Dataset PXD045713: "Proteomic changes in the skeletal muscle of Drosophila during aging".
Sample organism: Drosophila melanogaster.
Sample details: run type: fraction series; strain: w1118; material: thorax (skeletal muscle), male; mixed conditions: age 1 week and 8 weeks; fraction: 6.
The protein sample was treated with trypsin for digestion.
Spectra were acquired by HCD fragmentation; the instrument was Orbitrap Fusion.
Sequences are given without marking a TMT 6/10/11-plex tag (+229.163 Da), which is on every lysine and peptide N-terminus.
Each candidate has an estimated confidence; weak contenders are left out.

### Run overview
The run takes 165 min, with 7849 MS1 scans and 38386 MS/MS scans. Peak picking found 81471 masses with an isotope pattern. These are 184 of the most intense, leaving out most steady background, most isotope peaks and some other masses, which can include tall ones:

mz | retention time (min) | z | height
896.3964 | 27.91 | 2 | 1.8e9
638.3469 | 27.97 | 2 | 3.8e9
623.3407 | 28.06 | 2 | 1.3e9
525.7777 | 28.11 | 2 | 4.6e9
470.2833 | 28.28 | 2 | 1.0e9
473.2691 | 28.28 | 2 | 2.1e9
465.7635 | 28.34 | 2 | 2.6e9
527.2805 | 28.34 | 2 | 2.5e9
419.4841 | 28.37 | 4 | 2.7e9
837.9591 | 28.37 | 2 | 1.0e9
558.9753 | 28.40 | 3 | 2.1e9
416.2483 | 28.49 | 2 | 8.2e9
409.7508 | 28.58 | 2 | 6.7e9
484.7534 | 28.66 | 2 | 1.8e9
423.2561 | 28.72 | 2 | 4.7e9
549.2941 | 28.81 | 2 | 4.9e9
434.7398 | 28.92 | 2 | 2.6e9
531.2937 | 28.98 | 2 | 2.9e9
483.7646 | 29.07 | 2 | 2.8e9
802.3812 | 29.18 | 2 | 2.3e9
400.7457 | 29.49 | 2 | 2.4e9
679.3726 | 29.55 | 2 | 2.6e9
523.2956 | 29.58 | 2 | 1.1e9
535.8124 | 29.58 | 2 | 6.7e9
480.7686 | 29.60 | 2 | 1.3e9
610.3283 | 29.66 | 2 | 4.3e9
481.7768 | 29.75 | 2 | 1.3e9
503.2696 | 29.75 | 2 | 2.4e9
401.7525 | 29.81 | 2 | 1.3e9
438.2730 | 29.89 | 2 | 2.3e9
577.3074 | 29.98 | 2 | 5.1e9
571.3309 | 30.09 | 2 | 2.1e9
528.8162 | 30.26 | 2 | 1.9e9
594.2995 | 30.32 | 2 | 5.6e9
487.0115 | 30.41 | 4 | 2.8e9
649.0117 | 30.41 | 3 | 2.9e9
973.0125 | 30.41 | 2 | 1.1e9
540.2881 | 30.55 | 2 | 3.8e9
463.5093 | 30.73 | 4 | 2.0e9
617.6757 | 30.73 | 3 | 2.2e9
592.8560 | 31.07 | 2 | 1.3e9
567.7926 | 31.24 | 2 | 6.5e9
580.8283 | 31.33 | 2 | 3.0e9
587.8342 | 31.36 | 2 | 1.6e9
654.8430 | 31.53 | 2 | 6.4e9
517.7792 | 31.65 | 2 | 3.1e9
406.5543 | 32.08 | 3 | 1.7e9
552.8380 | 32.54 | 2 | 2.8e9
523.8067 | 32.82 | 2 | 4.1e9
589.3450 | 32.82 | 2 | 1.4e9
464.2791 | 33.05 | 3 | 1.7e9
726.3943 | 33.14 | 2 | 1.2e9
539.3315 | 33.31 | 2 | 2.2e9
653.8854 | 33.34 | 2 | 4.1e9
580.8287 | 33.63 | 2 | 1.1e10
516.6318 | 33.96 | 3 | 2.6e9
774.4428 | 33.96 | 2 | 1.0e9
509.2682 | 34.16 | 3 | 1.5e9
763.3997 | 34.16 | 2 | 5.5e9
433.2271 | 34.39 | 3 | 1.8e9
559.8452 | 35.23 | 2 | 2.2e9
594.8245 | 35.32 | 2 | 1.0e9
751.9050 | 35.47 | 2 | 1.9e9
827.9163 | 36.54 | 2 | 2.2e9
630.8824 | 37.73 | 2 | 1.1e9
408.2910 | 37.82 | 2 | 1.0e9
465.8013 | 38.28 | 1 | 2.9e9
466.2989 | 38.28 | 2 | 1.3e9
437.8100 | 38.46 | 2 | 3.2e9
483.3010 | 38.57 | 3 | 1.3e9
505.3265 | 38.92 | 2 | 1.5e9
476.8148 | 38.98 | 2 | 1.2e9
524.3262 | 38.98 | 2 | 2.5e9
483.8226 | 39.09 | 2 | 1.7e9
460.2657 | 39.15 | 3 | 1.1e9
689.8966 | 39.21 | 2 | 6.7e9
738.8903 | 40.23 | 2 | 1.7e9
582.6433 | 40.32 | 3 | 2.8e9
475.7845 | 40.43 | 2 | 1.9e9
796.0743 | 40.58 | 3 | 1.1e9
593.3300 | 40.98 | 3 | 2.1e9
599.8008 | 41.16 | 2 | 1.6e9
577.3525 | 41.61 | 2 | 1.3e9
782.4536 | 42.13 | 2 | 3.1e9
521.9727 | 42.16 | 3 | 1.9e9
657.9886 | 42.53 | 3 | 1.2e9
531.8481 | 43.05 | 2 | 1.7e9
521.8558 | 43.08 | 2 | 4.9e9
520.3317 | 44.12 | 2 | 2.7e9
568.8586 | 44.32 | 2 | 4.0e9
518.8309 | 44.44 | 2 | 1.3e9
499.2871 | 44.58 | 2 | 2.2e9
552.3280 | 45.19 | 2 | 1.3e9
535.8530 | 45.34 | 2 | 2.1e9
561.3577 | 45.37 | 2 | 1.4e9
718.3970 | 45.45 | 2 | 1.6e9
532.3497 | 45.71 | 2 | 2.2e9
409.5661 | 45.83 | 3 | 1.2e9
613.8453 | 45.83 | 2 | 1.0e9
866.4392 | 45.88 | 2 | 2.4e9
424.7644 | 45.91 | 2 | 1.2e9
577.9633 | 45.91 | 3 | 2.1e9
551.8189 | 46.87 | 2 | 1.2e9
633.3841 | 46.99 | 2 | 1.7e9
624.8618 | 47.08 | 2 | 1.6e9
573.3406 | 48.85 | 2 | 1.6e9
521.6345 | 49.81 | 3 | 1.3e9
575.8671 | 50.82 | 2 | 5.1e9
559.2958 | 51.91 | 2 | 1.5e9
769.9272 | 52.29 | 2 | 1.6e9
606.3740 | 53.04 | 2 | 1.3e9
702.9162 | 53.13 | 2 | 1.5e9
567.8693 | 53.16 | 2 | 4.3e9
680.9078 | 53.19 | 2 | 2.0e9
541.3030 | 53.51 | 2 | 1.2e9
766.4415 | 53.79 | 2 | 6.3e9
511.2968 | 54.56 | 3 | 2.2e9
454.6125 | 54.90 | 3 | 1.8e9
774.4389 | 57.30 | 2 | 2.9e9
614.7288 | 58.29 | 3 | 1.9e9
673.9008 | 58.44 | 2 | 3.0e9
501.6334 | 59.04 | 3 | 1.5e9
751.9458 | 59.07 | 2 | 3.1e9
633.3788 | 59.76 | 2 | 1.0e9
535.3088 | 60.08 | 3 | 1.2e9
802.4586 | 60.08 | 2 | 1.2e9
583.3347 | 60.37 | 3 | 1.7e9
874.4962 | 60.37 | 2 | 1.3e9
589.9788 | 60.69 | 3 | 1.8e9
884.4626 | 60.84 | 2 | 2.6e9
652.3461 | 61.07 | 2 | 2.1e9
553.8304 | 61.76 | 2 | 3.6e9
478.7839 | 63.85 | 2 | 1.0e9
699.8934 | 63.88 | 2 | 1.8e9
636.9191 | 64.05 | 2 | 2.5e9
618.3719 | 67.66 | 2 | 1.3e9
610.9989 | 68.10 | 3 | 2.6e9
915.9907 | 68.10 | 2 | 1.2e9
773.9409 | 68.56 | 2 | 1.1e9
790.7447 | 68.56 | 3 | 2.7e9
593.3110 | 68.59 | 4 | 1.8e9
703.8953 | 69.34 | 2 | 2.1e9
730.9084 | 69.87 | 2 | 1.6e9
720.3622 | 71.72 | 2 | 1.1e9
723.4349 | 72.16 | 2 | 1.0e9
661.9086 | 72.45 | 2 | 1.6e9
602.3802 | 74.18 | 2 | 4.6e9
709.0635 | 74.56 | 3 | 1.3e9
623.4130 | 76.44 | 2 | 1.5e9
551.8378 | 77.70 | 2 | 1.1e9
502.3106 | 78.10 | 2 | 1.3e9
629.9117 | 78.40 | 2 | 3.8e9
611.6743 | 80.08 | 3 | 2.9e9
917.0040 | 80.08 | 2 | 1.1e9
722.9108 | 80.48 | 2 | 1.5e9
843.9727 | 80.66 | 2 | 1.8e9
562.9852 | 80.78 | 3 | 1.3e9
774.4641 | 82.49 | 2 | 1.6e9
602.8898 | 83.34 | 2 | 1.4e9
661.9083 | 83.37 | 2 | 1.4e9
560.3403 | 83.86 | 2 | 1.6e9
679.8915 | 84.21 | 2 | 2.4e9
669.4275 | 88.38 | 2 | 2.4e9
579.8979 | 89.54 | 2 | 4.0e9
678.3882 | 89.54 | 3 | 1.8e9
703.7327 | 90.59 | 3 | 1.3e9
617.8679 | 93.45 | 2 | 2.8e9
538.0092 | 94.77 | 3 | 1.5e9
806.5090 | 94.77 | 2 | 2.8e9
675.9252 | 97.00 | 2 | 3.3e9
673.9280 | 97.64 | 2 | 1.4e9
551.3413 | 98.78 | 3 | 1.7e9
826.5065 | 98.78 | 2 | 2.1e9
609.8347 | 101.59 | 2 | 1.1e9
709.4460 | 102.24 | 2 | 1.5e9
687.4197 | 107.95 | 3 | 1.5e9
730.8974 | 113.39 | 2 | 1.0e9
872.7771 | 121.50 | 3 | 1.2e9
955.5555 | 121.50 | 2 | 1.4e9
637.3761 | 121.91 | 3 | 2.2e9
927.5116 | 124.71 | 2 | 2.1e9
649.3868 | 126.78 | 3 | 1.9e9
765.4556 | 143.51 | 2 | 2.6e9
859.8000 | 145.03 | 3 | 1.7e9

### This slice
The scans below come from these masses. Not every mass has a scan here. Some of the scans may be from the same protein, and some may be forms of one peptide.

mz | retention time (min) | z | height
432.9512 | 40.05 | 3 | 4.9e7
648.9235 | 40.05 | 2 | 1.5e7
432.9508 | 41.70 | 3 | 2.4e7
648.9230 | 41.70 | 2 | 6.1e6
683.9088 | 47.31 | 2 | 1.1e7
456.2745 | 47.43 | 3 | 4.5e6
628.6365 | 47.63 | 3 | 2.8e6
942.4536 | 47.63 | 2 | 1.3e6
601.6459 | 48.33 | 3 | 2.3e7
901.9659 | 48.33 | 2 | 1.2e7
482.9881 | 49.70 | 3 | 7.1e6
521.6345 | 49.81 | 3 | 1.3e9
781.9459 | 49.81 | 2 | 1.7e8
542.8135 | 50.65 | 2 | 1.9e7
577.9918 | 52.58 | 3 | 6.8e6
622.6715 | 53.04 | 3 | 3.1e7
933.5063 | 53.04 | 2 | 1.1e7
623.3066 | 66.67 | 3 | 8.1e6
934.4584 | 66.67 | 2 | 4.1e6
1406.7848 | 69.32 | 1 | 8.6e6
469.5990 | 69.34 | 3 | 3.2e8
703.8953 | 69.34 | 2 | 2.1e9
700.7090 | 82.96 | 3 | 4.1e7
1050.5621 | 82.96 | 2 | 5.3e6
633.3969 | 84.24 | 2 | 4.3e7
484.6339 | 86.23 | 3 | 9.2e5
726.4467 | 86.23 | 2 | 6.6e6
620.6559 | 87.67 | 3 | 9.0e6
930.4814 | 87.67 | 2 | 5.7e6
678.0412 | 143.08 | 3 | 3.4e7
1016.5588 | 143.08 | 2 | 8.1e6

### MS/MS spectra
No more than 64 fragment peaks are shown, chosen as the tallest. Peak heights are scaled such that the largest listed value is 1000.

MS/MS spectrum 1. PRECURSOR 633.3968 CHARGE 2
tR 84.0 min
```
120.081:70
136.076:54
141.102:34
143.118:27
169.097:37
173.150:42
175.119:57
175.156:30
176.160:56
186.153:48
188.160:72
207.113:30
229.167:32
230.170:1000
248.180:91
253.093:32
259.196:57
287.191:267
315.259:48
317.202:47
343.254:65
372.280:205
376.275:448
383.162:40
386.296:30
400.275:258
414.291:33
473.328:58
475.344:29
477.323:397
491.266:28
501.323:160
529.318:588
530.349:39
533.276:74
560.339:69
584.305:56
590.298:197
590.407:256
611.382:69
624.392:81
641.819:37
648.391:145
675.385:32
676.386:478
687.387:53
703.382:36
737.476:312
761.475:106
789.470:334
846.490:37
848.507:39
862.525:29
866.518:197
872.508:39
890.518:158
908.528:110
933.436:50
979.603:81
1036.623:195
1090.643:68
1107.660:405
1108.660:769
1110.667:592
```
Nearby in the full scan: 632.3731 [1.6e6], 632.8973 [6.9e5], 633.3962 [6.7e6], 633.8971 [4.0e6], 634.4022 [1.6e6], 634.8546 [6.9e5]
Fragment annotation:
m/z 376.275: y1
m/z 477.323: y2
m/z 590.407: y3
m/z 737.476: y4
m/z 866.518: y5
m/z 979.603: y6
m/z 287.191: b1
m/z 400.275: b2
m/z 529.318: b3
m/z 676.386: b4
m/z 789.470: b5
m/z 890.518: b6
m/z 848.507: y5-18
m/z 872.508: b6-18
m/z 259.196: a1
m/z 372.280: a2
m/z 501.323: a3
m/z 648.391: a4
m/z 761.475: a5
m/z 862.525: a6
m/z 624.392: prec-18^2
m/z 120.081: immonium F
m/z 230.170: intact tag
Best match: GLEFLTK (0.99)
Source protein: Cytochrome c oxidase assembly factor 7 homolog (Coa7, Q9W5N0)

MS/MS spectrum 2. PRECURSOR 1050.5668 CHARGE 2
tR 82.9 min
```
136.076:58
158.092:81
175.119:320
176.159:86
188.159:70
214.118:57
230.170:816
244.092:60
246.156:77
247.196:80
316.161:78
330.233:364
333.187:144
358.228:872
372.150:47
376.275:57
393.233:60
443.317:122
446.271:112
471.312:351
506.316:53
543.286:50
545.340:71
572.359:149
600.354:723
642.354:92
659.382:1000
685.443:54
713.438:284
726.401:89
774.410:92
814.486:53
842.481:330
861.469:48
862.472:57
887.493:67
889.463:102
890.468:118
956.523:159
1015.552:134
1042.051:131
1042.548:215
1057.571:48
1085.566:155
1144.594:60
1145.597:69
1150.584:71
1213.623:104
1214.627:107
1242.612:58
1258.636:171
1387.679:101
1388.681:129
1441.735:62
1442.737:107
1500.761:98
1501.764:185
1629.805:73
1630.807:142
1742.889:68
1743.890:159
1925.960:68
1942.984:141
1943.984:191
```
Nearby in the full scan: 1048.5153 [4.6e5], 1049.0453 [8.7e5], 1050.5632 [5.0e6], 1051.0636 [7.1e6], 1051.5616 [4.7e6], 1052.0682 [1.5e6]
Fragment annotation:
m/z 175.119: y1
m/z 246.156: y2
m/z 333.187: y3
m/z 446.271: y4
m/z 545.340: y5
m/z 659.382: y6
m/z 774.410: y7
m/z 887.493: y8
m/z 1015.552: y9
m/z 1144.594: y10
m/z 1258.636: y11
m/z 1387.679: y12
m/z 1500.761: y13
m/z 1629.805: y14
m/z 1742.889: y15
m/z 358.228: b1
m/z 471.312: b2
m/z 600.354: b3
m/z 713.438: b4
m/z 842.481: b5
m/z 956.523: b6
m/z 1085.566: b7
m/z 1213.623: b8
m/z 1441.735: b10
m/z 158.092: y1-17
m/z 316.161: y3-17
m/z 642.354: y6-17
m/z 330.233: a1
m/z 443.317: a2
m/z 572.359: a3
m/z 685.443: a4
m/z 814.486: a5
m/z 1057.571: a7
m/z 1042.051: prec-17^2
m/z 214.118: int(NV)
m/z 244.092: int(EN)
m/z 372.150: int(NEQ)
m/z 230.170: intact tag
m/z 1042.548: prec-17^2+i
m/z 1145.597: y10+i
m/z 1214.627: b8+i
m/z 1388.681: y12+i
m/z 1442.737: b10+i
m/z 1630.807: y14+i
Best match: QLELENEQLDNVISAR (0.90)
Source protein: NADPH:adrenodoxin oxidoreductase, mitochondrial (dare, Q9V3T9)

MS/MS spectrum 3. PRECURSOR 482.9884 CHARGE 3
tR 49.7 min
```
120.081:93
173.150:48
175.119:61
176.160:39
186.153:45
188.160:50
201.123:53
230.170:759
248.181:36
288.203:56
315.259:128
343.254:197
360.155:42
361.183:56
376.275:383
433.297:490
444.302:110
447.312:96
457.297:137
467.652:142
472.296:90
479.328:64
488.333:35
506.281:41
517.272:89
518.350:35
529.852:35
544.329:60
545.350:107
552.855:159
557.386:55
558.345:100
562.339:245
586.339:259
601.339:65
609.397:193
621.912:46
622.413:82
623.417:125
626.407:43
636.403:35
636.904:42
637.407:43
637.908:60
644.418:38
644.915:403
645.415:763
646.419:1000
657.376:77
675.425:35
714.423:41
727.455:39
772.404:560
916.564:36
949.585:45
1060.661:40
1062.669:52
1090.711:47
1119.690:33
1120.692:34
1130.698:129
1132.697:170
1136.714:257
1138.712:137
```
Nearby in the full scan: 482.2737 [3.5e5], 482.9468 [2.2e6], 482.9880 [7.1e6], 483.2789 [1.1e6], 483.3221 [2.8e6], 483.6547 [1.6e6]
Fragment annotation:
m/z 376.275: y1
m/z 552.855: y6^2
m/z 343.254: b1
m/z 457.297: b2
m/z 544.329: b3
m/z 315.259: a1
m/z 230.170: intact tag
Best match: LNSGLKK (0.85)
Source protein: Inorganic pyrophosphatase (Nurf-38-RA, I0DHK6)

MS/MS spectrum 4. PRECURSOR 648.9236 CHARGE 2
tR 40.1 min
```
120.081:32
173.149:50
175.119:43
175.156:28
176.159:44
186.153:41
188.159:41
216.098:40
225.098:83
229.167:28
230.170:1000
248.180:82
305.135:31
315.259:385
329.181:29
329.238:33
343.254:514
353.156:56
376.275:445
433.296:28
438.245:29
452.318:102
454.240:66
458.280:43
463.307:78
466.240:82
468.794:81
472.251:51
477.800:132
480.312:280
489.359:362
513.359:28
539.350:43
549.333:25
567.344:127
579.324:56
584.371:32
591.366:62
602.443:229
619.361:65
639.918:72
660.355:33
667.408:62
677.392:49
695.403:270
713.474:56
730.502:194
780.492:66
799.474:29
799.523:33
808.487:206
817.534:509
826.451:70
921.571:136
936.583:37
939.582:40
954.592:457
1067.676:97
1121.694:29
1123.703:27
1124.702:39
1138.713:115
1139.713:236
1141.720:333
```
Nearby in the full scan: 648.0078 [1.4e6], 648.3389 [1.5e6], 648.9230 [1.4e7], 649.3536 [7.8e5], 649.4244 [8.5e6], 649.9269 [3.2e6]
Fragment annotation:
m/z 376.275: y1
m/z 489.359: y2
m/z 602.443: y3
m/z 730.502: y5
m/z 329.238: b1
m/z 567.344: b3
m/z 695.403: b5
m/z 808.487: b6
m/z 921.571: b7
m/z 713.474: y5-17
m/z 549.333: b3-18
m/z 677.392: b5-18
m/z 539.350: a3
m/z 667.408: a5
m/z 780.492: a6
m/z 639.918: prec-18^2
m/z 230.170: intact tag
Best match: VTHAGLLK (0.95)
Source protein: Jitterbug, isoform N (jbug, A0A0B4KFF9)

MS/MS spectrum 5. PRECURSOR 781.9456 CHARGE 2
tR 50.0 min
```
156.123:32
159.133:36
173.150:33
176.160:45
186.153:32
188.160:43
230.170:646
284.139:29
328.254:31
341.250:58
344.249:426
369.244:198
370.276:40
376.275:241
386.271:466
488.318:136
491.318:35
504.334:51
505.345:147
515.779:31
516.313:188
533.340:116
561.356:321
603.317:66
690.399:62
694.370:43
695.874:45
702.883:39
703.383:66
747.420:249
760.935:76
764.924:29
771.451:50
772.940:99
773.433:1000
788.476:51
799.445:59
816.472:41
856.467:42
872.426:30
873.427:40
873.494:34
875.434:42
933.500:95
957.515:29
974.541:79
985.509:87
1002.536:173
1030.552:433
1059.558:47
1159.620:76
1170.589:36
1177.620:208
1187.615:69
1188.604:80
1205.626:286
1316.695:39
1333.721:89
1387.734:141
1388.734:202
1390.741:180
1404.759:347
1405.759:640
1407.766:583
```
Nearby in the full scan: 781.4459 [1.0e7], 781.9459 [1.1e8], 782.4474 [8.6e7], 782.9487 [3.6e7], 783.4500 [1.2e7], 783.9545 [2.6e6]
Fragment annotation:
m/z 376.275: y1
m/z 504.334: y2
m/z 561.356: y3
m/z 690.399: y4
m/z 747.420: y5
m/z 933.500: y6
m/z 1030.552: y7
m/z 515.779: y7^2
m/z 1177.620: y8
m/z 386.271: b1
m/z 533.340: b2
m/z 816.472: b4
m/z 873.494: b5
m/z 1002.536: b6
m/z 1059.558: b7
m/z 1187.615: b8
m/z 1159.620: y8-18
m/z 516.313: b2-17
m/z 799.445: b4-17
m/z 856.467: b5-17
m/z 985.509: b6-17
m/z 1170.589: b8-17
m/z 505.345: a2
m/z 788.476: a4
m/z 974.541: a6
m/z 772.940: prec-18^2
m/z 773.433: prec-17^2
m/z 284.139: int(PW)
m/z 230.170: intact tag
Best match: RFPWGEGQK (0.99)
Source protein: Levy, isoform A (levy, Q9W1N3)

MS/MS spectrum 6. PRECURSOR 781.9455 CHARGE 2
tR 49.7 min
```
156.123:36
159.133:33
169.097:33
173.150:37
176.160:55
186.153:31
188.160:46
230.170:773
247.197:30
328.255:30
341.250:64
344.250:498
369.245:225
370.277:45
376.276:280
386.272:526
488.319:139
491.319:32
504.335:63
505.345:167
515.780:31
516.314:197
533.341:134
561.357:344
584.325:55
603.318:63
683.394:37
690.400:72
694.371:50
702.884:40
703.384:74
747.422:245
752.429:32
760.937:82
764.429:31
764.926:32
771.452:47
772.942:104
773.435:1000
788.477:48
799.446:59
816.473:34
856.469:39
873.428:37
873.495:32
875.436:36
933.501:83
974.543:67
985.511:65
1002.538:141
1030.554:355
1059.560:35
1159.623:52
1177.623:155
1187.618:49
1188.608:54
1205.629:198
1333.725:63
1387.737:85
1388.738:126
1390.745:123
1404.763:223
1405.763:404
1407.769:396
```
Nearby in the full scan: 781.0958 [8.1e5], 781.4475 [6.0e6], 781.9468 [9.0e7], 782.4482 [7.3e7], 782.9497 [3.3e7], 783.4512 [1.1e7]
Same precursor as scan 5 and at about the same time. Shared peaks include scan 5's y2, y3, y4, y5, y6, y7, y7^2 and y8.
Fragment annotation:
m/z 376.276: y1
m/z 504.335: y2
m/z 561.357: y3
m/z 690.400: y4
m/z 747.422: y5
m/z 933.501: y6
m/z 1030.554: y7
m/z 515.780: y7^2
m/z 1177.623: y8
m/z 386.272: b1
m/z 533.341: b2
m/z 816.473: b4
m/z 873.495: b5
m/z 1002.538: b6
m/z 1059.560: b7
m/z 1187.618: b8
m/z 516.314: b2-17
m/z 799.446: b4-17
m/z 856.469: b5-17
m/z 985.511: b6-17
m/z 505.345: a2
m/z 788.477: a4
m/z 974.543: a6
m/z 1159.623: a8
m/z 772.942: prec-18^2
m/z 773.435: prec-17^2
m/z 230.170: intact tag
Best match: RFPWGEGQK (0.99)
Source protein: Levy, isoform A (levy, Q9W1N3)

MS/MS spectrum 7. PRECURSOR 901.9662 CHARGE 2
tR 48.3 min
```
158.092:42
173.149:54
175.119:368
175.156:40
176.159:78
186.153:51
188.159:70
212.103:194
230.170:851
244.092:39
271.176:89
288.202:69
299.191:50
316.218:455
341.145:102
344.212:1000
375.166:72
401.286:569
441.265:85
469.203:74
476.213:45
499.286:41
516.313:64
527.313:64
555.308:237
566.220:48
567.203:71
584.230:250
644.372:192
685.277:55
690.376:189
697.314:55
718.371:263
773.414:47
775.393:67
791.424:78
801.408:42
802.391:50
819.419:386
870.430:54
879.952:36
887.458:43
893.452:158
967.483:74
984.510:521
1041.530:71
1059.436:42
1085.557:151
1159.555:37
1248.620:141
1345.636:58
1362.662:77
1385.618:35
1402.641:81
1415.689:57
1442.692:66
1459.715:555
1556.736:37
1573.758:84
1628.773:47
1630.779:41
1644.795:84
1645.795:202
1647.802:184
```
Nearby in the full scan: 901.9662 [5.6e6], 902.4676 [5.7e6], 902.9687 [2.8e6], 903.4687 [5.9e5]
Fragment annotation:
m/z 175.119: y1
m/z 288.202: y2
m/z 401.286: y3
m/z 516.313: y4
m/z 644.372: y5
m/z 773.414: y6
m/z 887.458: y7
m/z 984.510: y8
m/z 1085.557: y9
m/z 1248.620: y10
m/z 1362.662: y11
m/z 1459.715: y12
m/z 344.212: b1
m/z 441.265: b2
m/z 555.308: b3
m/z 718.371: b4
m/z 819.419: b5
m/z 1159.555: b8
m/z 1402.641: b10
m/z 158.092: y1-17
m/z 271.176: y2-17
m/z 499.286: y4-17
m/z 870.430: y7-17
m/z 967.483: y8-17
m/z 1345.636: y11-17
m/z 1442.692: y12-17
m/z 801.408: b5-18
m/z 802.391: b5-17
m/z 1385.618: b10-17
m/z 316.218: a1
m/z 527.313: a3
m/z 690.376: a4
m/z 791.424: a5
m/z 893.452: prec-17^2
m/z 212.103: int(PN)
m/z 244.092: int(NE)
m/z 341.145: int(PNE)
m/z 375.166: int(PNY)
m/z 469.203: int(PNEQ)
m/z 476.213: int(PNYT)
m/z 584.230: int(PNEQD)
m/z 697.314: int(PNEQDI)
m/z 230.170: intact tag
Best match: NPNYTPNEQDILR (0.99)
Source protein: G protein alpha s subunit (Galphas, P20354)

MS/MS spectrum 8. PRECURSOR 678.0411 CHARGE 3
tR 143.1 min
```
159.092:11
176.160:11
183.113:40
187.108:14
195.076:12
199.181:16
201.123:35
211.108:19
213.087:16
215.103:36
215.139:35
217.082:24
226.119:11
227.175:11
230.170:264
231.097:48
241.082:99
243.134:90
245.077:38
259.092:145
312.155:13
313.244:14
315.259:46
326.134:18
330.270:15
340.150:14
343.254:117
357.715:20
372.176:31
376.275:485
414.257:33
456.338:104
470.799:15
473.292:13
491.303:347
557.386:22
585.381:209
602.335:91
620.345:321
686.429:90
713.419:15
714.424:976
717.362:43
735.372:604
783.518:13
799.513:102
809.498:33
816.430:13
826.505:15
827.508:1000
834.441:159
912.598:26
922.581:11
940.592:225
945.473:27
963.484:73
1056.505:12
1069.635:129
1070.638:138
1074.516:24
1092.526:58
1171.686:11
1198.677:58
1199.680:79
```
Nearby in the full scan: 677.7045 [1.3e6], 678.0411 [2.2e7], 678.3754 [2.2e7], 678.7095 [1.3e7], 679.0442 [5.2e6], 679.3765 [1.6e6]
Fragment annotation:
m/z 376.275: y1
m/z 491.303: y2
m/z 620.345: y3
m/z 735.372: y4
m/z 834.441: y5
m/z 963.484: y6
m/z 1092.526: y7
m/z 343.254: b1
m/z 456.338: b2
m/z 585.381: b3
m/z 714.424: b4
m/z 827.508: b5
m/z 940.592: b6
m/z 1069.635: b7
m/z 1198.677: b8
m/z 473.292: y2-18
m/z 602.335: y3-18
m/z 717.362: y4-18
m/z 816.430: y5-18
m/z 945.473: y6-18
m/z 1074.516: y7-18
m/z 809.498: b5-18
m/z 922.581: b6-18
m/z 315.259: a1
m/z 557.386: a3
m/z 686.429: a4
m/z 799.513: a5
m/z 912.598: a6
m/z 187.108: int(VD-28)
m/z 199.181: int(LI-28)
m/z 215.103: int(VD)
m/z 215.139: int(LE-28)
m/z 217.082: int(DE-28)
m/z 227.175: int(LI)
m/z 231.097: int(EE-28)
m/z 241.082: int(EE-18)
m/z 243.134: int(LE)
m/z 245.077: int(DE)
m/z 259.092: int(EE)
m/z 372.176: int(LEE)
m/z 230.170: intact tag
m/z 1070.638: b7+i
m/z 1199.680: b8+i
Best match: ILEELIEEVDEDK (0.99)
Source protein: Troponin C, isoform 3 (TpnC73F, P47949)

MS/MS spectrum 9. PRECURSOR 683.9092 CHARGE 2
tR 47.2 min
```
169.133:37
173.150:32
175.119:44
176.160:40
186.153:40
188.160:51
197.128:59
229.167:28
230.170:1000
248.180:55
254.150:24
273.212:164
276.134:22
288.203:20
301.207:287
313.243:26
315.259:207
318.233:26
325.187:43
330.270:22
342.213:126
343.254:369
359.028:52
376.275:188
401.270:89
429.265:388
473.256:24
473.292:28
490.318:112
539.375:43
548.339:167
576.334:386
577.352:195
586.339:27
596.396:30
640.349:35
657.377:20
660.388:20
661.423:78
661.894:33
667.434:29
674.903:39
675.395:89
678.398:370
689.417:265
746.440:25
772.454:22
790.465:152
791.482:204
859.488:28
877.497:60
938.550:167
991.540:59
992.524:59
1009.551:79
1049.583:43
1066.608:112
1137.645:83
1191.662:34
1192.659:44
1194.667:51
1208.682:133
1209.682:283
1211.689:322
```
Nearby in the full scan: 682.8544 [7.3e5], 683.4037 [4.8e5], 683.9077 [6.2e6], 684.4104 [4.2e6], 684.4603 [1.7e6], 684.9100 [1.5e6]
Fragment annotation:
m/z 376.275: y1
m/z 490.318: y2
m/z 577.352: y3
m/z 678.398: y4
m/z 791.482: y5
m/z 938.550: y6
m/z 1066.608: y7
m/z 301.207: b1
m/z 429.265: b2
m/z 576.334: b3
m/z 689.417: b4
m/z 790.465: b5
m/z 877.497: b6
m/z 991.540: b7
m/z 473.292: y2-17
m/z 660.388: y4-18
m/z 1049.583: y7-17
m/z 772.454: b5-18
m/z 859.488: b6-18
m/z 273.212: a1
m/z 401.270: a2
m/z 548.339: a3
m/z 661.423: a4
m/z 674.903: prec-18^2
m/z 675.395: prec-17^2
m/z 276.134: int(QF)
m/z 230.170: intact tag
Best match: AQFITSNK (0.99)
Source protein: ER membrane protein complex subunit 10 (Q29QP3)

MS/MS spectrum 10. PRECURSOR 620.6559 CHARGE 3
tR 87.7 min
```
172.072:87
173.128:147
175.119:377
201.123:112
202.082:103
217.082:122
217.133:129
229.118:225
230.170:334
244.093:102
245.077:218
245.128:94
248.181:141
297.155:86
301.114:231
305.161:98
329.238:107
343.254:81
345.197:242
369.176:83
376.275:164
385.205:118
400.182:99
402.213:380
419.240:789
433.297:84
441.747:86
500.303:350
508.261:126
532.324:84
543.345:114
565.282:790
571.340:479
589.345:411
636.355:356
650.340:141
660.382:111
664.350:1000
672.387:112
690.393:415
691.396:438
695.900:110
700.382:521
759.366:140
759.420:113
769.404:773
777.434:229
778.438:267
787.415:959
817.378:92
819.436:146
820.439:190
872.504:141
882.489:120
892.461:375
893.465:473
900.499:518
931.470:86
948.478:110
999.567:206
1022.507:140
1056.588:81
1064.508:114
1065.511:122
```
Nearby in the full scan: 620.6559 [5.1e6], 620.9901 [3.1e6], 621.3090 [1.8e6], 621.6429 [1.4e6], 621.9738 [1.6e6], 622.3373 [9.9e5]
Fragment annotation:
m/z 329.238: b1
m/z 500.303: b3
m/z 571.340: b4
m/z 700.382: b5
m/z 787.415: b6
m/z 900.499: b7
m/z 999.567: b8
m/z 1056.588: b9
m/z 229.118: y2-18
m/z 769.404: b6-18
m/z 882.489: b7-18
m/z 543.345: a4
m/z 672.387: a5
m/z 759.420: a6
m/z 872.504: a7
m/z 301.114: int(GNE)
m/z 400.182: int(VGNE)
m/z 230.170: intact tag
Best match: VGNAESIVGNEINSID (0.99)
Source protein: Seminal fluid protein (Dmel\CG43319, A0A0B4K6K5)

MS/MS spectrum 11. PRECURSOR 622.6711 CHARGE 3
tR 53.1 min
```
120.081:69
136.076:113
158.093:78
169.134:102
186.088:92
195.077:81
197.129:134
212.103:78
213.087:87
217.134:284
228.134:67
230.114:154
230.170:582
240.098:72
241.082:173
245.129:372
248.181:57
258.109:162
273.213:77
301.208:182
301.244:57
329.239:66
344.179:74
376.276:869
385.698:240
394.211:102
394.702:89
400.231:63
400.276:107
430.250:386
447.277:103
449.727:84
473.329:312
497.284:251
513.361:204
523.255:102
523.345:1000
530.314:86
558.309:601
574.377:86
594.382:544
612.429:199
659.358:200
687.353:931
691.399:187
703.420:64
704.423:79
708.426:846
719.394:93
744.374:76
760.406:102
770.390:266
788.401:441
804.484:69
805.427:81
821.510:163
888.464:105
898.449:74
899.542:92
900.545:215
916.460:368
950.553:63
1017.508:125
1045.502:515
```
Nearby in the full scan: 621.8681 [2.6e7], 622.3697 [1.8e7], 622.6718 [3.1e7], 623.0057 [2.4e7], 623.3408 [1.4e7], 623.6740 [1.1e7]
Fragment annotation:
m/z 376.276: y1
m/z 523.345: y2
m/z 594.382: y3
m/z 708.426: y4
m/z 821.510: y5
m/z 950.553: y6
m/z 301.208: b1
m/z 430.250: b2
m/z 558.309: b3
m/z 687.353: b4
m/z 788.401: b5
m/z 916.460: b6
m/z 1045.502: b7
m/z 691.399: y4-17
m/z 804.484: y5-17
m/z 770.390: b5-18
m/z 898.449: b6-18
m/z 273.213: a1
m/z 530.314: a3
m/z 659.358: a4
m/z 760.406: a5
m/z 888.464: a6
m/z 1017.508: a7
m/z 158.093: int(NA-28)
m/z 186.088: int(NA)
m/z 212.103: int(TQ-18)
m/z 228.134: int(IN)
m/z 230.114: int(TQ)
m/z 240.098: int(EQ-18)
m/z 258.109: int(EQ)
m/z 120.081: immonium F
m/z 230.170: intact tag
Best match: AEQETQEINAFK (0.99)
Source protein: FGGY carbohydrate kinase domain-containing protein (Dmel\CG11594, Q9VZJ8)

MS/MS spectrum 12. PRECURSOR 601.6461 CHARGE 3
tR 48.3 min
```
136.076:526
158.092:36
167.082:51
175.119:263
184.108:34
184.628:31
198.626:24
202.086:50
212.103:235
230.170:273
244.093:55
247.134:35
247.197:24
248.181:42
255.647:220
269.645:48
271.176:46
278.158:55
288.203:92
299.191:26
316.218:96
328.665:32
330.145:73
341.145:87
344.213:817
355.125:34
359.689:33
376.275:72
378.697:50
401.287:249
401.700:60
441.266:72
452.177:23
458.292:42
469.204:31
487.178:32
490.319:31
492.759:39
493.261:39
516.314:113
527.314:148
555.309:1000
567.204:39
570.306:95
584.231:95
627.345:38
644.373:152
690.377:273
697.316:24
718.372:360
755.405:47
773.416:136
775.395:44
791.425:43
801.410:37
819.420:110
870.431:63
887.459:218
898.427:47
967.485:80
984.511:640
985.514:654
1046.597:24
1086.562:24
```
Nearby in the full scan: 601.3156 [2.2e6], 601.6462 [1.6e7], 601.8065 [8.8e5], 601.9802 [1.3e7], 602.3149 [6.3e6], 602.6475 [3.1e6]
The same neutral mass as scan 7, at another charge and at about the same time. Shared peaks include that scan's y1, y2, y3, y4, y5, y6, y7 and y8.
Fragment annotation:
m/z 175.119: y1
m/z 288.203: y2
m/z 401.287: y3
m/z 516.314: y4
m/z 644.373: y5
m/z 773.416: y6
m/z 887.459: y7
m/z 984.511: y8
m/z 492.759: y8^2
m/z 344.213: b1
m/z 441.266: b2
m/z 555.309: b3
m/z 718.372: b4
m/z 819.420: b5
m/z 158.092: y1-17
m/z 271.176: y2-17
m/z 627.345: y5-17
m/z 755.405: y6-18
m/z 378.697: y6-17^2
m/z 870.431: y7-17
m/z 967.485: y8-17
m/z 801.410: b5-18
m/z 316.218: a1
m/z 527.314: a3
m/z 690.377: a4
m/z 791.425: a5
m/z 184.108: int(PN-28)
m/z 212.103: int(PN)
m/z 244.093: int(NE)
m/z 341.145: int(PNE)
m/z 469.204: int(PNEQ)
m/z 487.178: int(NEQD)
m/z 584.231: int(PNEQD)
m/z 697.316: int(PNEQDI)
m/z 136.076: immonium Y
m/z 230.170: intact tag
m/z 493.261: y8^2+i
m/z 985.514: y8+i
Best match: NPNYTPNEQDILR (0.99)
Source protein: G protein alpha s subunit (Galphas, P20354)

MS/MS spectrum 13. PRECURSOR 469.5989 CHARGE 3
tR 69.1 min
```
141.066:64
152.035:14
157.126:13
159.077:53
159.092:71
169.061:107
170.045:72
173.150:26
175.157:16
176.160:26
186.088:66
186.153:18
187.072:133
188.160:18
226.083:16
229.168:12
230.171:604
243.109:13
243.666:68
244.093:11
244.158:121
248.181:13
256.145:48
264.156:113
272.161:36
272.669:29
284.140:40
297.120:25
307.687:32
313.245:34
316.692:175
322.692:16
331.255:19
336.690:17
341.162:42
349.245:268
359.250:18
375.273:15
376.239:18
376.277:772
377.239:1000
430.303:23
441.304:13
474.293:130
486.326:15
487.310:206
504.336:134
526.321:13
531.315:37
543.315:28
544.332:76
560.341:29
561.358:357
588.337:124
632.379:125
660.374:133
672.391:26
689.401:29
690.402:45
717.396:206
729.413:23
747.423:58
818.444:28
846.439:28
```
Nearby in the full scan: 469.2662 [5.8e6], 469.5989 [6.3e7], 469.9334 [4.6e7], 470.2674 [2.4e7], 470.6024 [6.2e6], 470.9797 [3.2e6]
Relative to scan 6, the neutral mass is about 156.10 Da lighter. The peaks in common include scan 6's y1, y2, y3, y4 and y5. Moved by the same mass: that scan's b2 to 377.239 (b1 here), b4 to 660.374 (b3 here), b5 to 717.396 (b4 here), b6 to 846.439 (b5 here).
Fragment annotation:
m/z 376.277: y1
m/z 504.336: y2
m/z 561.358: y3
m/z 690.402: y4
m/z 747.423: y5
m/z 377.239: b1
m/z 474.293: b2
m/z 660.374: b3
m/z 717.396: b4
m/z 846.439: b5
m/z 359.250: y1-17
m/z 486.326: y2-18
m/z 487.310: y2-17
m/z 244.158: y2-17^2
m/z 544.332: y3-17
m/z 272.669: y3-17^2
m/z 672.391: y4-18
m/z 729.413: y5-18
m/z 349.245: a1
m/z 632.379: a3
m/z 689.401: a4
m/z 818.444: a5
m/z 159.077: int(GE-28)
m/z 169.061: int(GE-18)
m/z 186.088: int(GQ)
m/z 187.072: int(GE)
m/z 226.083: int(GEG-18)
m/z 244.093: int(GEG)
m/z 256.145: int(PW-28)
m/z 284.140: int(PW)
m/z 341.162: int(PWG)
m/z 159.092: immonium W
m/z 230.171: intact tag
Best match: FPWGEGQK (0.99)
Source protein: Levy, isoform A (levy, Q9W1N3)

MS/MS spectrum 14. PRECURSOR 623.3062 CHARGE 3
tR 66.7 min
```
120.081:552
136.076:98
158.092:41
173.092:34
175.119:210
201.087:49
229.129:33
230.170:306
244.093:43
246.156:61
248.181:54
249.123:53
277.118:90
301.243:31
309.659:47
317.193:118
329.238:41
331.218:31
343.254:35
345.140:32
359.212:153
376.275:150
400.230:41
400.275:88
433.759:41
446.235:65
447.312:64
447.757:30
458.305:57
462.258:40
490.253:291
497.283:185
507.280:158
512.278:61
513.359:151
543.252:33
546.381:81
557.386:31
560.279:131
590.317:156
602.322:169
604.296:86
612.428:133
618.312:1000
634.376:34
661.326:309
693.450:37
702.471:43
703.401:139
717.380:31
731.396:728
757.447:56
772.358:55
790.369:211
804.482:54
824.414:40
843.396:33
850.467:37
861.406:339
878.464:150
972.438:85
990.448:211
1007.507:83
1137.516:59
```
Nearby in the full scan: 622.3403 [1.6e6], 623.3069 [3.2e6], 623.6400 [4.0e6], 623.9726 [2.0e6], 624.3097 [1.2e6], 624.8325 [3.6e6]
Fragment annotation:
m/z 175.119: y1
m/z 246.156: y2
m/z 317.193: y3
m/z 446.235: y4
m/z 560.279: y5
m/z 661.326: y6
m/z 790.369: y7
m/z 861.406: y8
m/z 990.448: y9
m/z 1137.516: y10
m/z 359.212: b1
m/z 490.253: b2
m/z 618.312: b3
m/z 731.396: b4
m/z 878.464: b5
m/z 1007.507: b6
m/z 158.092: y1-17
m/z 229.129: y2-17
m/z 543.252: y5-17
m/z 772.358: y7-18
m/z 843.396: y8-18
m/z 972.438: y9-18
m/z 331.218: a1
m/z 462.258: a2
m/z 590.317: a3
m/z 703.401: a4
m/z 850.467: a5
m/z 173.092: int(EA-28)
m/z 201.087: int(EA)
m/z 244.093: int(NE)
m/z 249.123: int(FE-28)
m/z 277.118: int(FE)
m/z 345.140: int(ETN)
m/z 120.081: immonium F
m/z 230.170: intact tag
Best match: EMQLFEAETNEAAR (0.99)
Source protein: Mitochondrial potassium channel ATP-binding subunit (Dmel\CG1824, Q9VYL5)

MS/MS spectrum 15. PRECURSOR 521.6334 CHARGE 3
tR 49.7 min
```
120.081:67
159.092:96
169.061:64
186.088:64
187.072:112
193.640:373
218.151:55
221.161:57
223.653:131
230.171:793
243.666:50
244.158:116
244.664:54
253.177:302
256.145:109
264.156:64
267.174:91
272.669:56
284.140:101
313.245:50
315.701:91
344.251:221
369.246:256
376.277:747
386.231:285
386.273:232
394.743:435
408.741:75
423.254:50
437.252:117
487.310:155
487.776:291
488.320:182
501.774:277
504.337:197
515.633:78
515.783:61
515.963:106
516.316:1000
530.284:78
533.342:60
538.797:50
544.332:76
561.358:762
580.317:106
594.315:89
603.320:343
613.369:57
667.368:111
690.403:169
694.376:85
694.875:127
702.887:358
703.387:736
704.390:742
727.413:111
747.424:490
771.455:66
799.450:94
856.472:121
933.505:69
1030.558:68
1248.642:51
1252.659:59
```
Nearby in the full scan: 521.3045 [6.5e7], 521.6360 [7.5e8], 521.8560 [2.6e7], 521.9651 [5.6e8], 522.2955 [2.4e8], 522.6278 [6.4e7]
Same neutral mass as scan 5, at another charge and at about the same time. The peaks in common include scan 5's y1, y2, y3, y4, y5, y6, y7 and y7^2.
Fragment annotation:
m/z 376.277: y1
m/z 504.337: y2
m/z 561.358: y3
m/z 690.403: y4
m/z 747.424: y5
m/z 933.505: y6
m/z 1030.558: y7
m/z 515.783: y7^2
m/z 386.273: b1
m/z 193.640: b1^2
m/z 533.342: b2
m/z 267.174: b2^2
m/z 315.701: b3^2
m/z 408.741: b4^2
m/z 437.252: b5^2
m/z 501.774: b6^2
m/z 530.284: b7^2
m/z 594.315: b8^2
m/z 487.310: y2-17
m/z 244.158: y2-17^2
m/z 544.332: y3-17
m/z 272.669: y3-17^2
m/z 516.316: b2-17
m/z 613.369: b3-17
m/z 799.450: b4-17
m/z 856.472: b5-17
m/z 515.633: prec-18^3
m/z 515.963: prec-17^3
m/z 169.061: int(GE-18)
m/z 186.088: int(GQ)
m/z 187.072: int(GE)
m/z 256.145: int(PW-28)
m/z 284.140: int(PW)
m/z 120.081: immonium F
m/z 159.092: immonium W
m/z 230.171: intact tag
Best match: RFPWGEGQK (0.99)
Source protein: Levy, isoform A (levy, Q9W1N3)

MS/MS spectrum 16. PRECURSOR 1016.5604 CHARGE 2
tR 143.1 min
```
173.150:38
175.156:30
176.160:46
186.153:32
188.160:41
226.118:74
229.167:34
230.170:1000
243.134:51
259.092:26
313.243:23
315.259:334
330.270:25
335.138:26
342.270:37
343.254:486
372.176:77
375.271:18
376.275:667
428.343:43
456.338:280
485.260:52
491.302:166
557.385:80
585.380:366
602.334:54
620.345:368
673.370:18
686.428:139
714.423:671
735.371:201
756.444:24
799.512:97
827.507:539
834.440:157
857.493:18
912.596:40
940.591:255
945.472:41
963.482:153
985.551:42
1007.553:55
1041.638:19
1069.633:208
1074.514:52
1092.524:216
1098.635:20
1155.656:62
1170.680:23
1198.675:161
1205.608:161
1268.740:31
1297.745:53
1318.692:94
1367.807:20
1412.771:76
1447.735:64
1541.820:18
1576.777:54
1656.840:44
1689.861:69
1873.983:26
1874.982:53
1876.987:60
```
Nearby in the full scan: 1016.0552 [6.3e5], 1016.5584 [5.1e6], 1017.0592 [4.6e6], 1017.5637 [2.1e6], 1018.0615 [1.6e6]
Same neutral mass as scan 8, at another charge and at about the same time. Shared peaks include that scan's b8, y1, y2, y3, y4, y5, y6 and y7.
Fragment annotation:
m/z 376.275: y1
m/z 491.302: y2
m/z 620.345: y3
m/z 735.371: y4
m/z 834.440: y5
m/z 963.482: y6
m/z 1092.524: y7
m/z 1205.608: y8
m/z 1318.692: y9
m/z 1447.735: y10
m/z 1576.777: y11
m/z 1689.861: y12
m/z 343.254: b1
m/z 456.338: b2
m/z 585.380: b3
m/z 714.423: b4
m/z 827.507: b5
m/z 940.591: b6
m/z 1069.633: b7
m/z 1198.675: b8
m/z 1297.745: b9
m/z 1412.771: b10
m/z 1541.820: b11
m/z 1656.840: b12
m/z 602.334: y3-18
m/z 945.472: y6-18
m/z 1074.514: y7-18
m/z 315.259: a1
m/z 428.343: a2
m/z 557.385: a3
m/z 686.428: a4
m/z 799.512: a5
m/z 912.596: a6
m/z 1041.638: a7
m/z 1170.680: a8
m/z 1007.553: prec-18^2
m/z 243.134: int(LE)
m/z 259.092: int(EE)
m/z 372.176: int(LEE)
m/z 485.260: int(LEEL)
m/z 230.170: intact tag
Best match: ILEELIEEVDEDK (0.99)
Source protein: Troponin C, isoform 3 (TpnC73F, P47949)

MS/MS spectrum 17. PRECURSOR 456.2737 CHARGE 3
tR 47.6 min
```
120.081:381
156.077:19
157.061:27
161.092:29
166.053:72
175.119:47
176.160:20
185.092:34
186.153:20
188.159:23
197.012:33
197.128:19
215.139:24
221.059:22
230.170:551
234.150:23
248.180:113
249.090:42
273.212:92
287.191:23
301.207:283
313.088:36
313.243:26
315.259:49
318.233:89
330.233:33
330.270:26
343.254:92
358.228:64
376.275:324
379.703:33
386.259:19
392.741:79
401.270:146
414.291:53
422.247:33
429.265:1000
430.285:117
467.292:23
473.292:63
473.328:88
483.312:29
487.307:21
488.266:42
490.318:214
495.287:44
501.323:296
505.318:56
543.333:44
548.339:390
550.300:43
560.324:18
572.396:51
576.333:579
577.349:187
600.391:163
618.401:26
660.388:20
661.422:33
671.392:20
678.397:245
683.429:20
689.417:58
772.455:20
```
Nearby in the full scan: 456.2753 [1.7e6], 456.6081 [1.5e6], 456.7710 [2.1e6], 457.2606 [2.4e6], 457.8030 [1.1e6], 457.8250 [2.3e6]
Same neutral mass as scan 9, in a different charge state and at about the same time. Recurring here: that scan's b1, b2, b3, b4, y1, y2, y3 and y4.
Fragment annotation:
m/z 376.275: y1
m/z 490.318: y2
m/z 577.349: y3
m/z 678.397: y4
m/z 301.207: b1
m/z 429.265: b2
m/z 576.333: b3
m/z 689.417: b4
m/z 473.292: y2-17
m/z 560.324: y3-17
m/z 660.388: y4-18
m/z 772.455: b5-18
m/z 273.212: a1
m/z 401.270: a2
m/z 548.339: a3
m/z 661.422: a4
m/z 197.128: int(IT-18)
m/z 215.139: int(IT)
m/z 120.081: immonium F
m/z 230.170: intact tag
Best match: AQFITSNK (0.99)
Source protein: ER membrane protein complex subunit 10 (Q29QP3)

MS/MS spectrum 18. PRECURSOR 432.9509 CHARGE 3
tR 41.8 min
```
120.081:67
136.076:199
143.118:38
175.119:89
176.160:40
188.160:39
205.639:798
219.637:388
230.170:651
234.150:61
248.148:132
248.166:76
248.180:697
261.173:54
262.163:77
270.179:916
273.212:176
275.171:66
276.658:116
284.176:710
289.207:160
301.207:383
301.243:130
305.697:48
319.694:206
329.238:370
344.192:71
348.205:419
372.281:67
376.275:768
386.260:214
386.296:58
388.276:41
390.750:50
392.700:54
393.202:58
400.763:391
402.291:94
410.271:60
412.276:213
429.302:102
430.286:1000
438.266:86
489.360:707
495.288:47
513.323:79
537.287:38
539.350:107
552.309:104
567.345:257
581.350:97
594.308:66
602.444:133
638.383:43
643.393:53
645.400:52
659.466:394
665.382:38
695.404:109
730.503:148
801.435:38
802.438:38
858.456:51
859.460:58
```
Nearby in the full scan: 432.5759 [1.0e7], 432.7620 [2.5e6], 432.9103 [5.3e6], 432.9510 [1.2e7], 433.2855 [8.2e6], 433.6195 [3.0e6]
Same neutral mass as scan 4, at another charge, but 2 min later. The peaks in common include scan 4's b1, b3, b5, y1, y2, y3 and y5.
Fragment annotation:
m/z 376.275: y1
m/z 489.360: y2
m/z 602.444: y3
m/z 659.466: y4
m/z 730.503: y5
m/z 329.238: b1
m/z 430.286: b2
m/z 567.345: b3
m/z 284.176: b3^2
m/z 638.383: b4
m/z 319.694: b4^2
m/z 695.404: b5
m/z 348.205: b5^2
m/z 412.276: b2-18
m/z 275.171: b3-18^2
m/z 301.243: a1
m/z 402.291: a2
m/z 539.350: a3
m/z 230.170: intact tag
Best match: VTHAGLLK (0.99)
Source protein: Jitterbug, isoform N (jbug, A0A0B4KFF9)

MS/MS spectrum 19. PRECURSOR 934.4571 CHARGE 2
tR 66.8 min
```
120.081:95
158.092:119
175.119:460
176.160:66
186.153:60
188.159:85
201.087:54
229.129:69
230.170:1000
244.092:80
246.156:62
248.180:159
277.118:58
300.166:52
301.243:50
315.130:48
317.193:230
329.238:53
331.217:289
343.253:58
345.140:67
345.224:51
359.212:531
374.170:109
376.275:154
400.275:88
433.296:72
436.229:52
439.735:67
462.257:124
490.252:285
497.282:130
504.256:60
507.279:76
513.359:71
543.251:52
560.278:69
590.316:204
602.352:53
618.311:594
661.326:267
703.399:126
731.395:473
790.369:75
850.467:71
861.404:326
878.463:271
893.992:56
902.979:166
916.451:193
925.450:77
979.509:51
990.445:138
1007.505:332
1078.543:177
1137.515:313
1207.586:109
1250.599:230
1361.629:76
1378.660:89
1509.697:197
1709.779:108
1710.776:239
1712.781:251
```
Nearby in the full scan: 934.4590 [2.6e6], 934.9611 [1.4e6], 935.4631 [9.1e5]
Same neutral mass as scan 14, at another charge and at about the same time. The peaks in common include scan 14's y2, y3, y5, y6, y7, y8, y9 and y10.
Fragment annotation:
m/z 175.119: y1
m/z 246.156: y2
m/z 317.193: y3
m/z 560.278: y5
m/z 661.326: y6
m/z 790.369: y7
m/z 861.404: y8
m/z 990.445: y9
m/z 1137.515: y10
m/z 1250.599: y11
m/z 1378.660: y12
m/z 1509.697: y13
m/z 359.212: b1
m/z 490.252: b2
m/z 618.311: b3
m/z 731.395: b4
m/z 878.463: b5
m/z 1007.505: b6
m/z 1078.543: b7
m/z 1207.586: b8
m/z 158.092: y1-17
m/z 229.129: y2-17
m/z 300.166: y3-17
m/z 543.251: y5-17
m/z 1361.629: y12-17
m/z 331.217: a1
m/z 462.257: a2
m/z 590.316: a3
m/z 703.399: a4
m/z 850.467: a5
m/z 979.509: a6
m/z 925.450: prec-18^2
m/z 201.087: int(EA)
m/z 244.092: int(NE)
m/z 277.118: int(FE)
m/z 315.130: int(NEA)
m/z 345.140: int(ETN)
m/z 120.081: immonium F
m/z 230.170: intact tag
Best match: EMQLFEAETNEAAR (0.99)
Source protein: Mitochondrial potassium channel ATP-binding subunit (Dmel\CG1824, Q9VYL5)

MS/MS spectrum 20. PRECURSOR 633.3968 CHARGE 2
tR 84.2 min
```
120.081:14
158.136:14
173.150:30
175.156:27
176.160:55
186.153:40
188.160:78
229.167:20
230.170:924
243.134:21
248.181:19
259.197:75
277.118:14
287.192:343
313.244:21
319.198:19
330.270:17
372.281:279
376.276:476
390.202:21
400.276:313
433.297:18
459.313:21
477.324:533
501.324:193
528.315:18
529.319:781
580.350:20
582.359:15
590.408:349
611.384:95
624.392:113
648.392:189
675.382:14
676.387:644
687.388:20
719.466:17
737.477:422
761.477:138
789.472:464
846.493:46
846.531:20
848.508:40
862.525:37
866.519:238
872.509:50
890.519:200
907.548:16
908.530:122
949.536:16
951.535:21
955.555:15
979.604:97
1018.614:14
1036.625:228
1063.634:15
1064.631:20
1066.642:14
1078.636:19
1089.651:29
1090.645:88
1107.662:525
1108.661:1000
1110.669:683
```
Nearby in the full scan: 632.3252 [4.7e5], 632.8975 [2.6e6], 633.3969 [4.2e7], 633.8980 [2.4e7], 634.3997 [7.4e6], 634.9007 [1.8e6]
The same precursor as scan 1 and at about the same time. The peaks in common include that scan's b5, b6, y1, y2, y3, y4, y5 and y6.
Fragment annotation:
m/z 376.276: y1
m/z 477.324: y2
m/z 590.408: y3
m/z 737.477: y4
m/z 866.519: y5
m/z 979.604: y6
m/z 287.192: b1
m/z 400.276: b2
m/z 529.319: b3
m/z 676.387: b4
m/z 789.472: b5
m/z 890.519: b6
m/z 459.313: y2-18
m/z 719.466: y4-18
m/z 848.508: y5-18
m/z 872.509: b6-18
m/z 259.197: a1
m/z 372.281: a2
m/z 501.324: a3
m/z 648.392: a4
m/z 761.477: a5
m/z 862.525: a6
m/z 624.392: prec-18^2
m/z 243.134: int(LE)
m/z 277.118: int(EF)
m/z 390.202: int(LEF)
m/z 120.081: immonium F
m/z 230.170: intact tag
Best match: GLEFLTK (0.99)
Source protein: Cytochrome c oxidase assembly factor 7 homolog (Coa7, Q9W5N0)

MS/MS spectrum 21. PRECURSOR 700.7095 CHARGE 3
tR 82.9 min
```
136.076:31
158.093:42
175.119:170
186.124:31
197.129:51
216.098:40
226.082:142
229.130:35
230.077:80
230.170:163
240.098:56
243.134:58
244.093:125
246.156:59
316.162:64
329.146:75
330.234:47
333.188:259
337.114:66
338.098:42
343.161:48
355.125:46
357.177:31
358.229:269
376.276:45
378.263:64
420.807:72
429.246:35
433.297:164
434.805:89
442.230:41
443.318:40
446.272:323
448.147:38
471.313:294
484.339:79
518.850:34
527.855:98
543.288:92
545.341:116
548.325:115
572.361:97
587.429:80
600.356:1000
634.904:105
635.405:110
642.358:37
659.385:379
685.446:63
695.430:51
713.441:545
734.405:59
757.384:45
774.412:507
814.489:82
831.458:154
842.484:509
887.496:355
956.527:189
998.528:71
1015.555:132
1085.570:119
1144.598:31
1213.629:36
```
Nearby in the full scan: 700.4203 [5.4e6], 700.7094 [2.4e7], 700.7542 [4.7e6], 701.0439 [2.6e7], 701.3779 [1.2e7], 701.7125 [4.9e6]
The same neutral mass as scan 2, in a different charge state and at about the same time. The peaks in common include that scan's y3, y4, y5, y6, y7, y8, y9 and y10.
Fragment annotation:
m/z 175.119: y1
m/z 246.156: y2
m/z 333.188: y3
m/z 446.272: y4
m/z 545.341: y5
m/z 659.385: y6
m/z 774.412: y7
m/z 887.496: y8
m/z 1015.555: y9
m/z 1144.598: y10
m/z 358.229: b1
m/z 471.313: b2
m/z 600.356: b3
m/z 713.441: b4
m/z 842.484: b5
m/z 956.527: b6
m/z 1085.570: b7
m/z 1213.629: b8
m/z 158.093: y1-17
m/z 229.130: y2-17
m/z 316.162: y3-17
m/z 429.246: y4-17
m/z 642.358: y6-17
m/z 757.384: y7-17
m/z 998.528: y9-17
m/z 695.430: b4-18
m/z 330.234: a1
m/z 443.318: a2
m/z 572.361: a3
m/z 685.446: a4
m/z 814.489: a5
m/z 216.098: int(EN-28)
m/z 226.082: int(EN-18)
m/z 230.077: int(DN)
m/z 243.134: int(LE)
m/z 244.093: int(EN)
m/z 329.146: int(DNV)
m/z 343.161: int(LDN)
m/z 357.177: int(LEN)
m/z 442.230: int(LDNV)
m/z 230.170: intact tag
Best match: QLELENEQLDNVISAR (0.99)
Source protein: NADPH:adrenodoxin oxidoreductase, mitochondrial (dare, Q9V3T9)

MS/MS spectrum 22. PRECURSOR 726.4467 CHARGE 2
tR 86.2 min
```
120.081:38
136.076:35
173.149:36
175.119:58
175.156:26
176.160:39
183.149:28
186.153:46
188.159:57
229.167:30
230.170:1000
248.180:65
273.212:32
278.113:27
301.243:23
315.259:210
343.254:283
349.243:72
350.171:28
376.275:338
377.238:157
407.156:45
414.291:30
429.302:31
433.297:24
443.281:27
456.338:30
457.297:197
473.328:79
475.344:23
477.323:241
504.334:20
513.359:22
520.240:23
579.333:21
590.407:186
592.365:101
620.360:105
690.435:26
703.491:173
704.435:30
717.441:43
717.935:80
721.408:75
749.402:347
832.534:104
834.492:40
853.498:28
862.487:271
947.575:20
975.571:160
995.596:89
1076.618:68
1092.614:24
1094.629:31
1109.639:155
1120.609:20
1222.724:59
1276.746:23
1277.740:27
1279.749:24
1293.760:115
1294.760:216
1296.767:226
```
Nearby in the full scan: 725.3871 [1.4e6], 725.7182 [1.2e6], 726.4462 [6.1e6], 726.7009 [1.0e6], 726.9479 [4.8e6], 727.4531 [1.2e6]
Fragment annotation:
m/z 376.275: y1
m/z 477.323: y2
m/z 590.407: y3
m/z 703.491: y4
m/z 832.534: y5
m/z 995.596: y6
m/z 1109.639: y7
m/z 343.254: b1
m/z 457.297: b2
m/z 620.360: b3
m/z 749.402: b4
m/z 862.487: b5
m/z 975.571: b6
m/z 1076.618: b7
m/z 1092.614: y7-17
m/z 315.259: a1
m/z 429.302: a2
m/z 592.365: a3
m/z 721.408: a4
m/z 834.492: a5
m/z 947.575: a6
m/z 717.441: prec-18^2
m/z 717.935: prec-17^2
m/z 278.113: int(NY)
m/z 407.156: int(NYE)
m/z 520.240: int(NYEL)
m/z 136.076: immonium Y
m/z 230.170: intact tag
Best match: LNYELLTK (0.99)
Source protein: RE40914p (Dmel\CG7071, Q8SXS0)

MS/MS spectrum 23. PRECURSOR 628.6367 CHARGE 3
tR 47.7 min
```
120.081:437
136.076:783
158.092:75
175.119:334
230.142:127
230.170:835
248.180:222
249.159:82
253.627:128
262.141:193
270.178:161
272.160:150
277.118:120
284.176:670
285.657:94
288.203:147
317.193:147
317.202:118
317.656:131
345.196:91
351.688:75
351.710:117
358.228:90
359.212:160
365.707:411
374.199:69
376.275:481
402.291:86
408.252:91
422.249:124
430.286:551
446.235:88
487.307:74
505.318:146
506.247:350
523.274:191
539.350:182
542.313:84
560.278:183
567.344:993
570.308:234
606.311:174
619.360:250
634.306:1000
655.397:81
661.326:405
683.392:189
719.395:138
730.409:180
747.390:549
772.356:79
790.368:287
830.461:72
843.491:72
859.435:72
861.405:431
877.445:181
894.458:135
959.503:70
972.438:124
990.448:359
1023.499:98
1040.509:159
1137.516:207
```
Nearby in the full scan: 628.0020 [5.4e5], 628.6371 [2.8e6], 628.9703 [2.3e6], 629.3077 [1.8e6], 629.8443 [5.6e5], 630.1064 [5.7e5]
Relative to scan 19, this peptide measures about 15.99 Da heavier. The peaks in common include that scan's y1, y3, y5, y6, y7, y8, y9 and y10. Moved by the same mass: that scan's b2 to 506.247, b3 to 634.306, b4 to 747.390, b5 to 894.458, b6 to 1023.499.
Fragment annotation:
m/z 175.119: y1
m/z 317.193: y3
m/z 446.235: y4
m/z 560.278: y5
m/z 661.326: y6
m/z 790.368: y7
m/z 861.405: y8
m/z 990.448: y9
m/z 1137.516: y10
m/z 359.212: b1
m/z 506.247: b2
m/z 634.306: b3
m/z 747.390: b4
m/z 894.458: b5
m/z 1023.499: b6
m/z 158.092: y1-17
m/z 772.356: y7-18
m/z 972.438: y9-18
m/z 570.308: b3-64
m/z 683.392: b4-64
m/z 830.461: b5-64
m/z 959.503: b6-64
m/z 606.311: a3
m/z 719.395: a4
m/z 120.081: immonium F
m/z 230.170: intact tag
Best match: EM[+15.9949]QLFEAETNEAAR (0.99)
Source protein: Mitochondrial potassium channel ATP-binding subunit (Dmel\CG1824, Q9VYL5)
Likely also present: SLHYLYEENEK, charge 3, m/z 628.34; its peaks: y1 376.275, b2 430.286, y2 505.318, b3 567.344, y3 619.360, b4 730.409, b5 843.491, y5 877.445, y6 1040.509

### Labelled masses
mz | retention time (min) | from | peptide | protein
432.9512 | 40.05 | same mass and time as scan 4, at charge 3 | VTHAGLLK | jbug
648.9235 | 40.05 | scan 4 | VTHAGLLK | jbug
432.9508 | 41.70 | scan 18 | VTHAGLLK | jbug
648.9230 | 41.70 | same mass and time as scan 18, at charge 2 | VTHAGLLK | jbug
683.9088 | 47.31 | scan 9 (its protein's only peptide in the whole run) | AQFITSNK | ER membrane protein complex subunit 10 (Q29QP3) (rests on one peptide)
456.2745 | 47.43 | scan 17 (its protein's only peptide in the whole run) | AQFITSNK | ER membrane protein complex subunit 10 (Q29QP3) (rests on one peptide)
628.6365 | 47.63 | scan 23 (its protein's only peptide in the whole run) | EM[+15.9949]QLFEAETNEAAR | Mitochondrial potassium channel ATP-binding subunit (Q9VYL5) (rests on one peptide)
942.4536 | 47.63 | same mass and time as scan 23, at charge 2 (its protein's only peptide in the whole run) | EM[+15.9949]QLFEAETNEAAR | Mitochondrial potassium channel ATP-binding subunit (Q9VYL5) (rests on one peptide)
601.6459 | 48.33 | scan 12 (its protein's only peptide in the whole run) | NPNYTPNEQDILR | Galphas (rests on one peptide)
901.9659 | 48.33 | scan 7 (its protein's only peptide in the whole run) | NPNYTPNEQDILR | Galphas (rests on one peptide)
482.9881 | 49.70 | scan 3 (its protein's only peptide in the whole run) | LNSGLKK | Nurf-38-RA (rests on one peptide)
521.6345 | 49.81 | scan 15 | RFPWGEGQK | levy
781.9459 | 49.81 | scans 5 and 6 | RFPWGEGQK | levy
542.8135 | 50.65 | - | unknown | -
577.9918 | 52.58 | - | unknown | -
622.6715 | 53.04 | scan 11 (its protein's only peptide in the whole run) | AEQETQEINAFK | FGGY carbohydrate kinase domain-containing protein (Q9VZJ8) (rests on one peptide)
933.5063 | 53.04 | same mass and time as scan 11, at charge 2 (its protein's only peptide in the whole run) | AEQETQEINAFK | FGGY carbohydrate kinase domain-containing protein (Q9VZJ8) (rests on one peptide)
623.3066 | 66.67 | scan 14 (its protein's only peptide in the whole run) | EMQLFEAETNEAAR | Mitochondrial potassium channel ATP-binding subunit (Q9VYL5) (rests on one peptide)
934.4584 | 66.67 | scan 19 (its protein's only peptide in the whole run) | EMQLFEAETNEAAR | Mitochondrial potassium channel ATP-binding subunit (Q9VYL5) (rests on one peptide)
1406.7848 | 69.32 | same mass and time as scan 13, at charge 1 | FPWGEGQK | levy
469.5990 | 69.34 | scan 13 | FPWGEGQK | levy
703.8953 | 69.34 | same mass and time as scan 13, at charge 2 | FPWGEGQK | levy
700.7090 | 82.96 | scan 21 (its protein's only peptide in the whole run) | QLELENEQLDNVISAR | dare (rests on one peptide)
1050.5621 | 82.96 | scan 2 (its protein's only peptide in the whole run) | QLELENEQLDNVISAR | dare (rests on one peptide)
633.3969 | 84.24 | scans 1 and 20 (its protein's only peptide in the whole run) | GLEFLTK | Coa7 (rests on one peptide)
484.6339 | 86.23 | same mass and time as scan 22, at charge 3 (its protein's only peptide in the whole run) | LNYELLTK | RE40914p (Q8SXS0) (rests on one peptide)
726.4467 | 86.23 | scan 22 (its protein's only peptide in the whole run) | LNYELLTK | RE40914p (Q8SXS0) (rests on one peptide)
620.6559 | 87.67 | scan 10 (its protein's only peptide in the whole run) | VGNAESIVGNEINSID | Seminal fluid protein (A0A0B4K6K5) (rests on one peptide)
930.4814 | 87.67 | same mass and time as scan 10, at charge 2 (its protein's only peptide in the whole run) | VGNAESIVGNEINSID | Seminal fluid protein (A0A0B4K6K5) (rests on one peptide)
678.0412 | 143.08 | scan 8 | ILEELIEEVDEDK | TpnC73F
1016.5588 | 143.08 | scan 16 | ILEELIEEVDEDK | TpnC73F

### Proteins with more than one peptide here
- Scans 5, 6, 13 and 15: 2 peptides of Levy, isoform A (levy, Q9W1N3). These scans cover residues 84-92 of its 109 residues.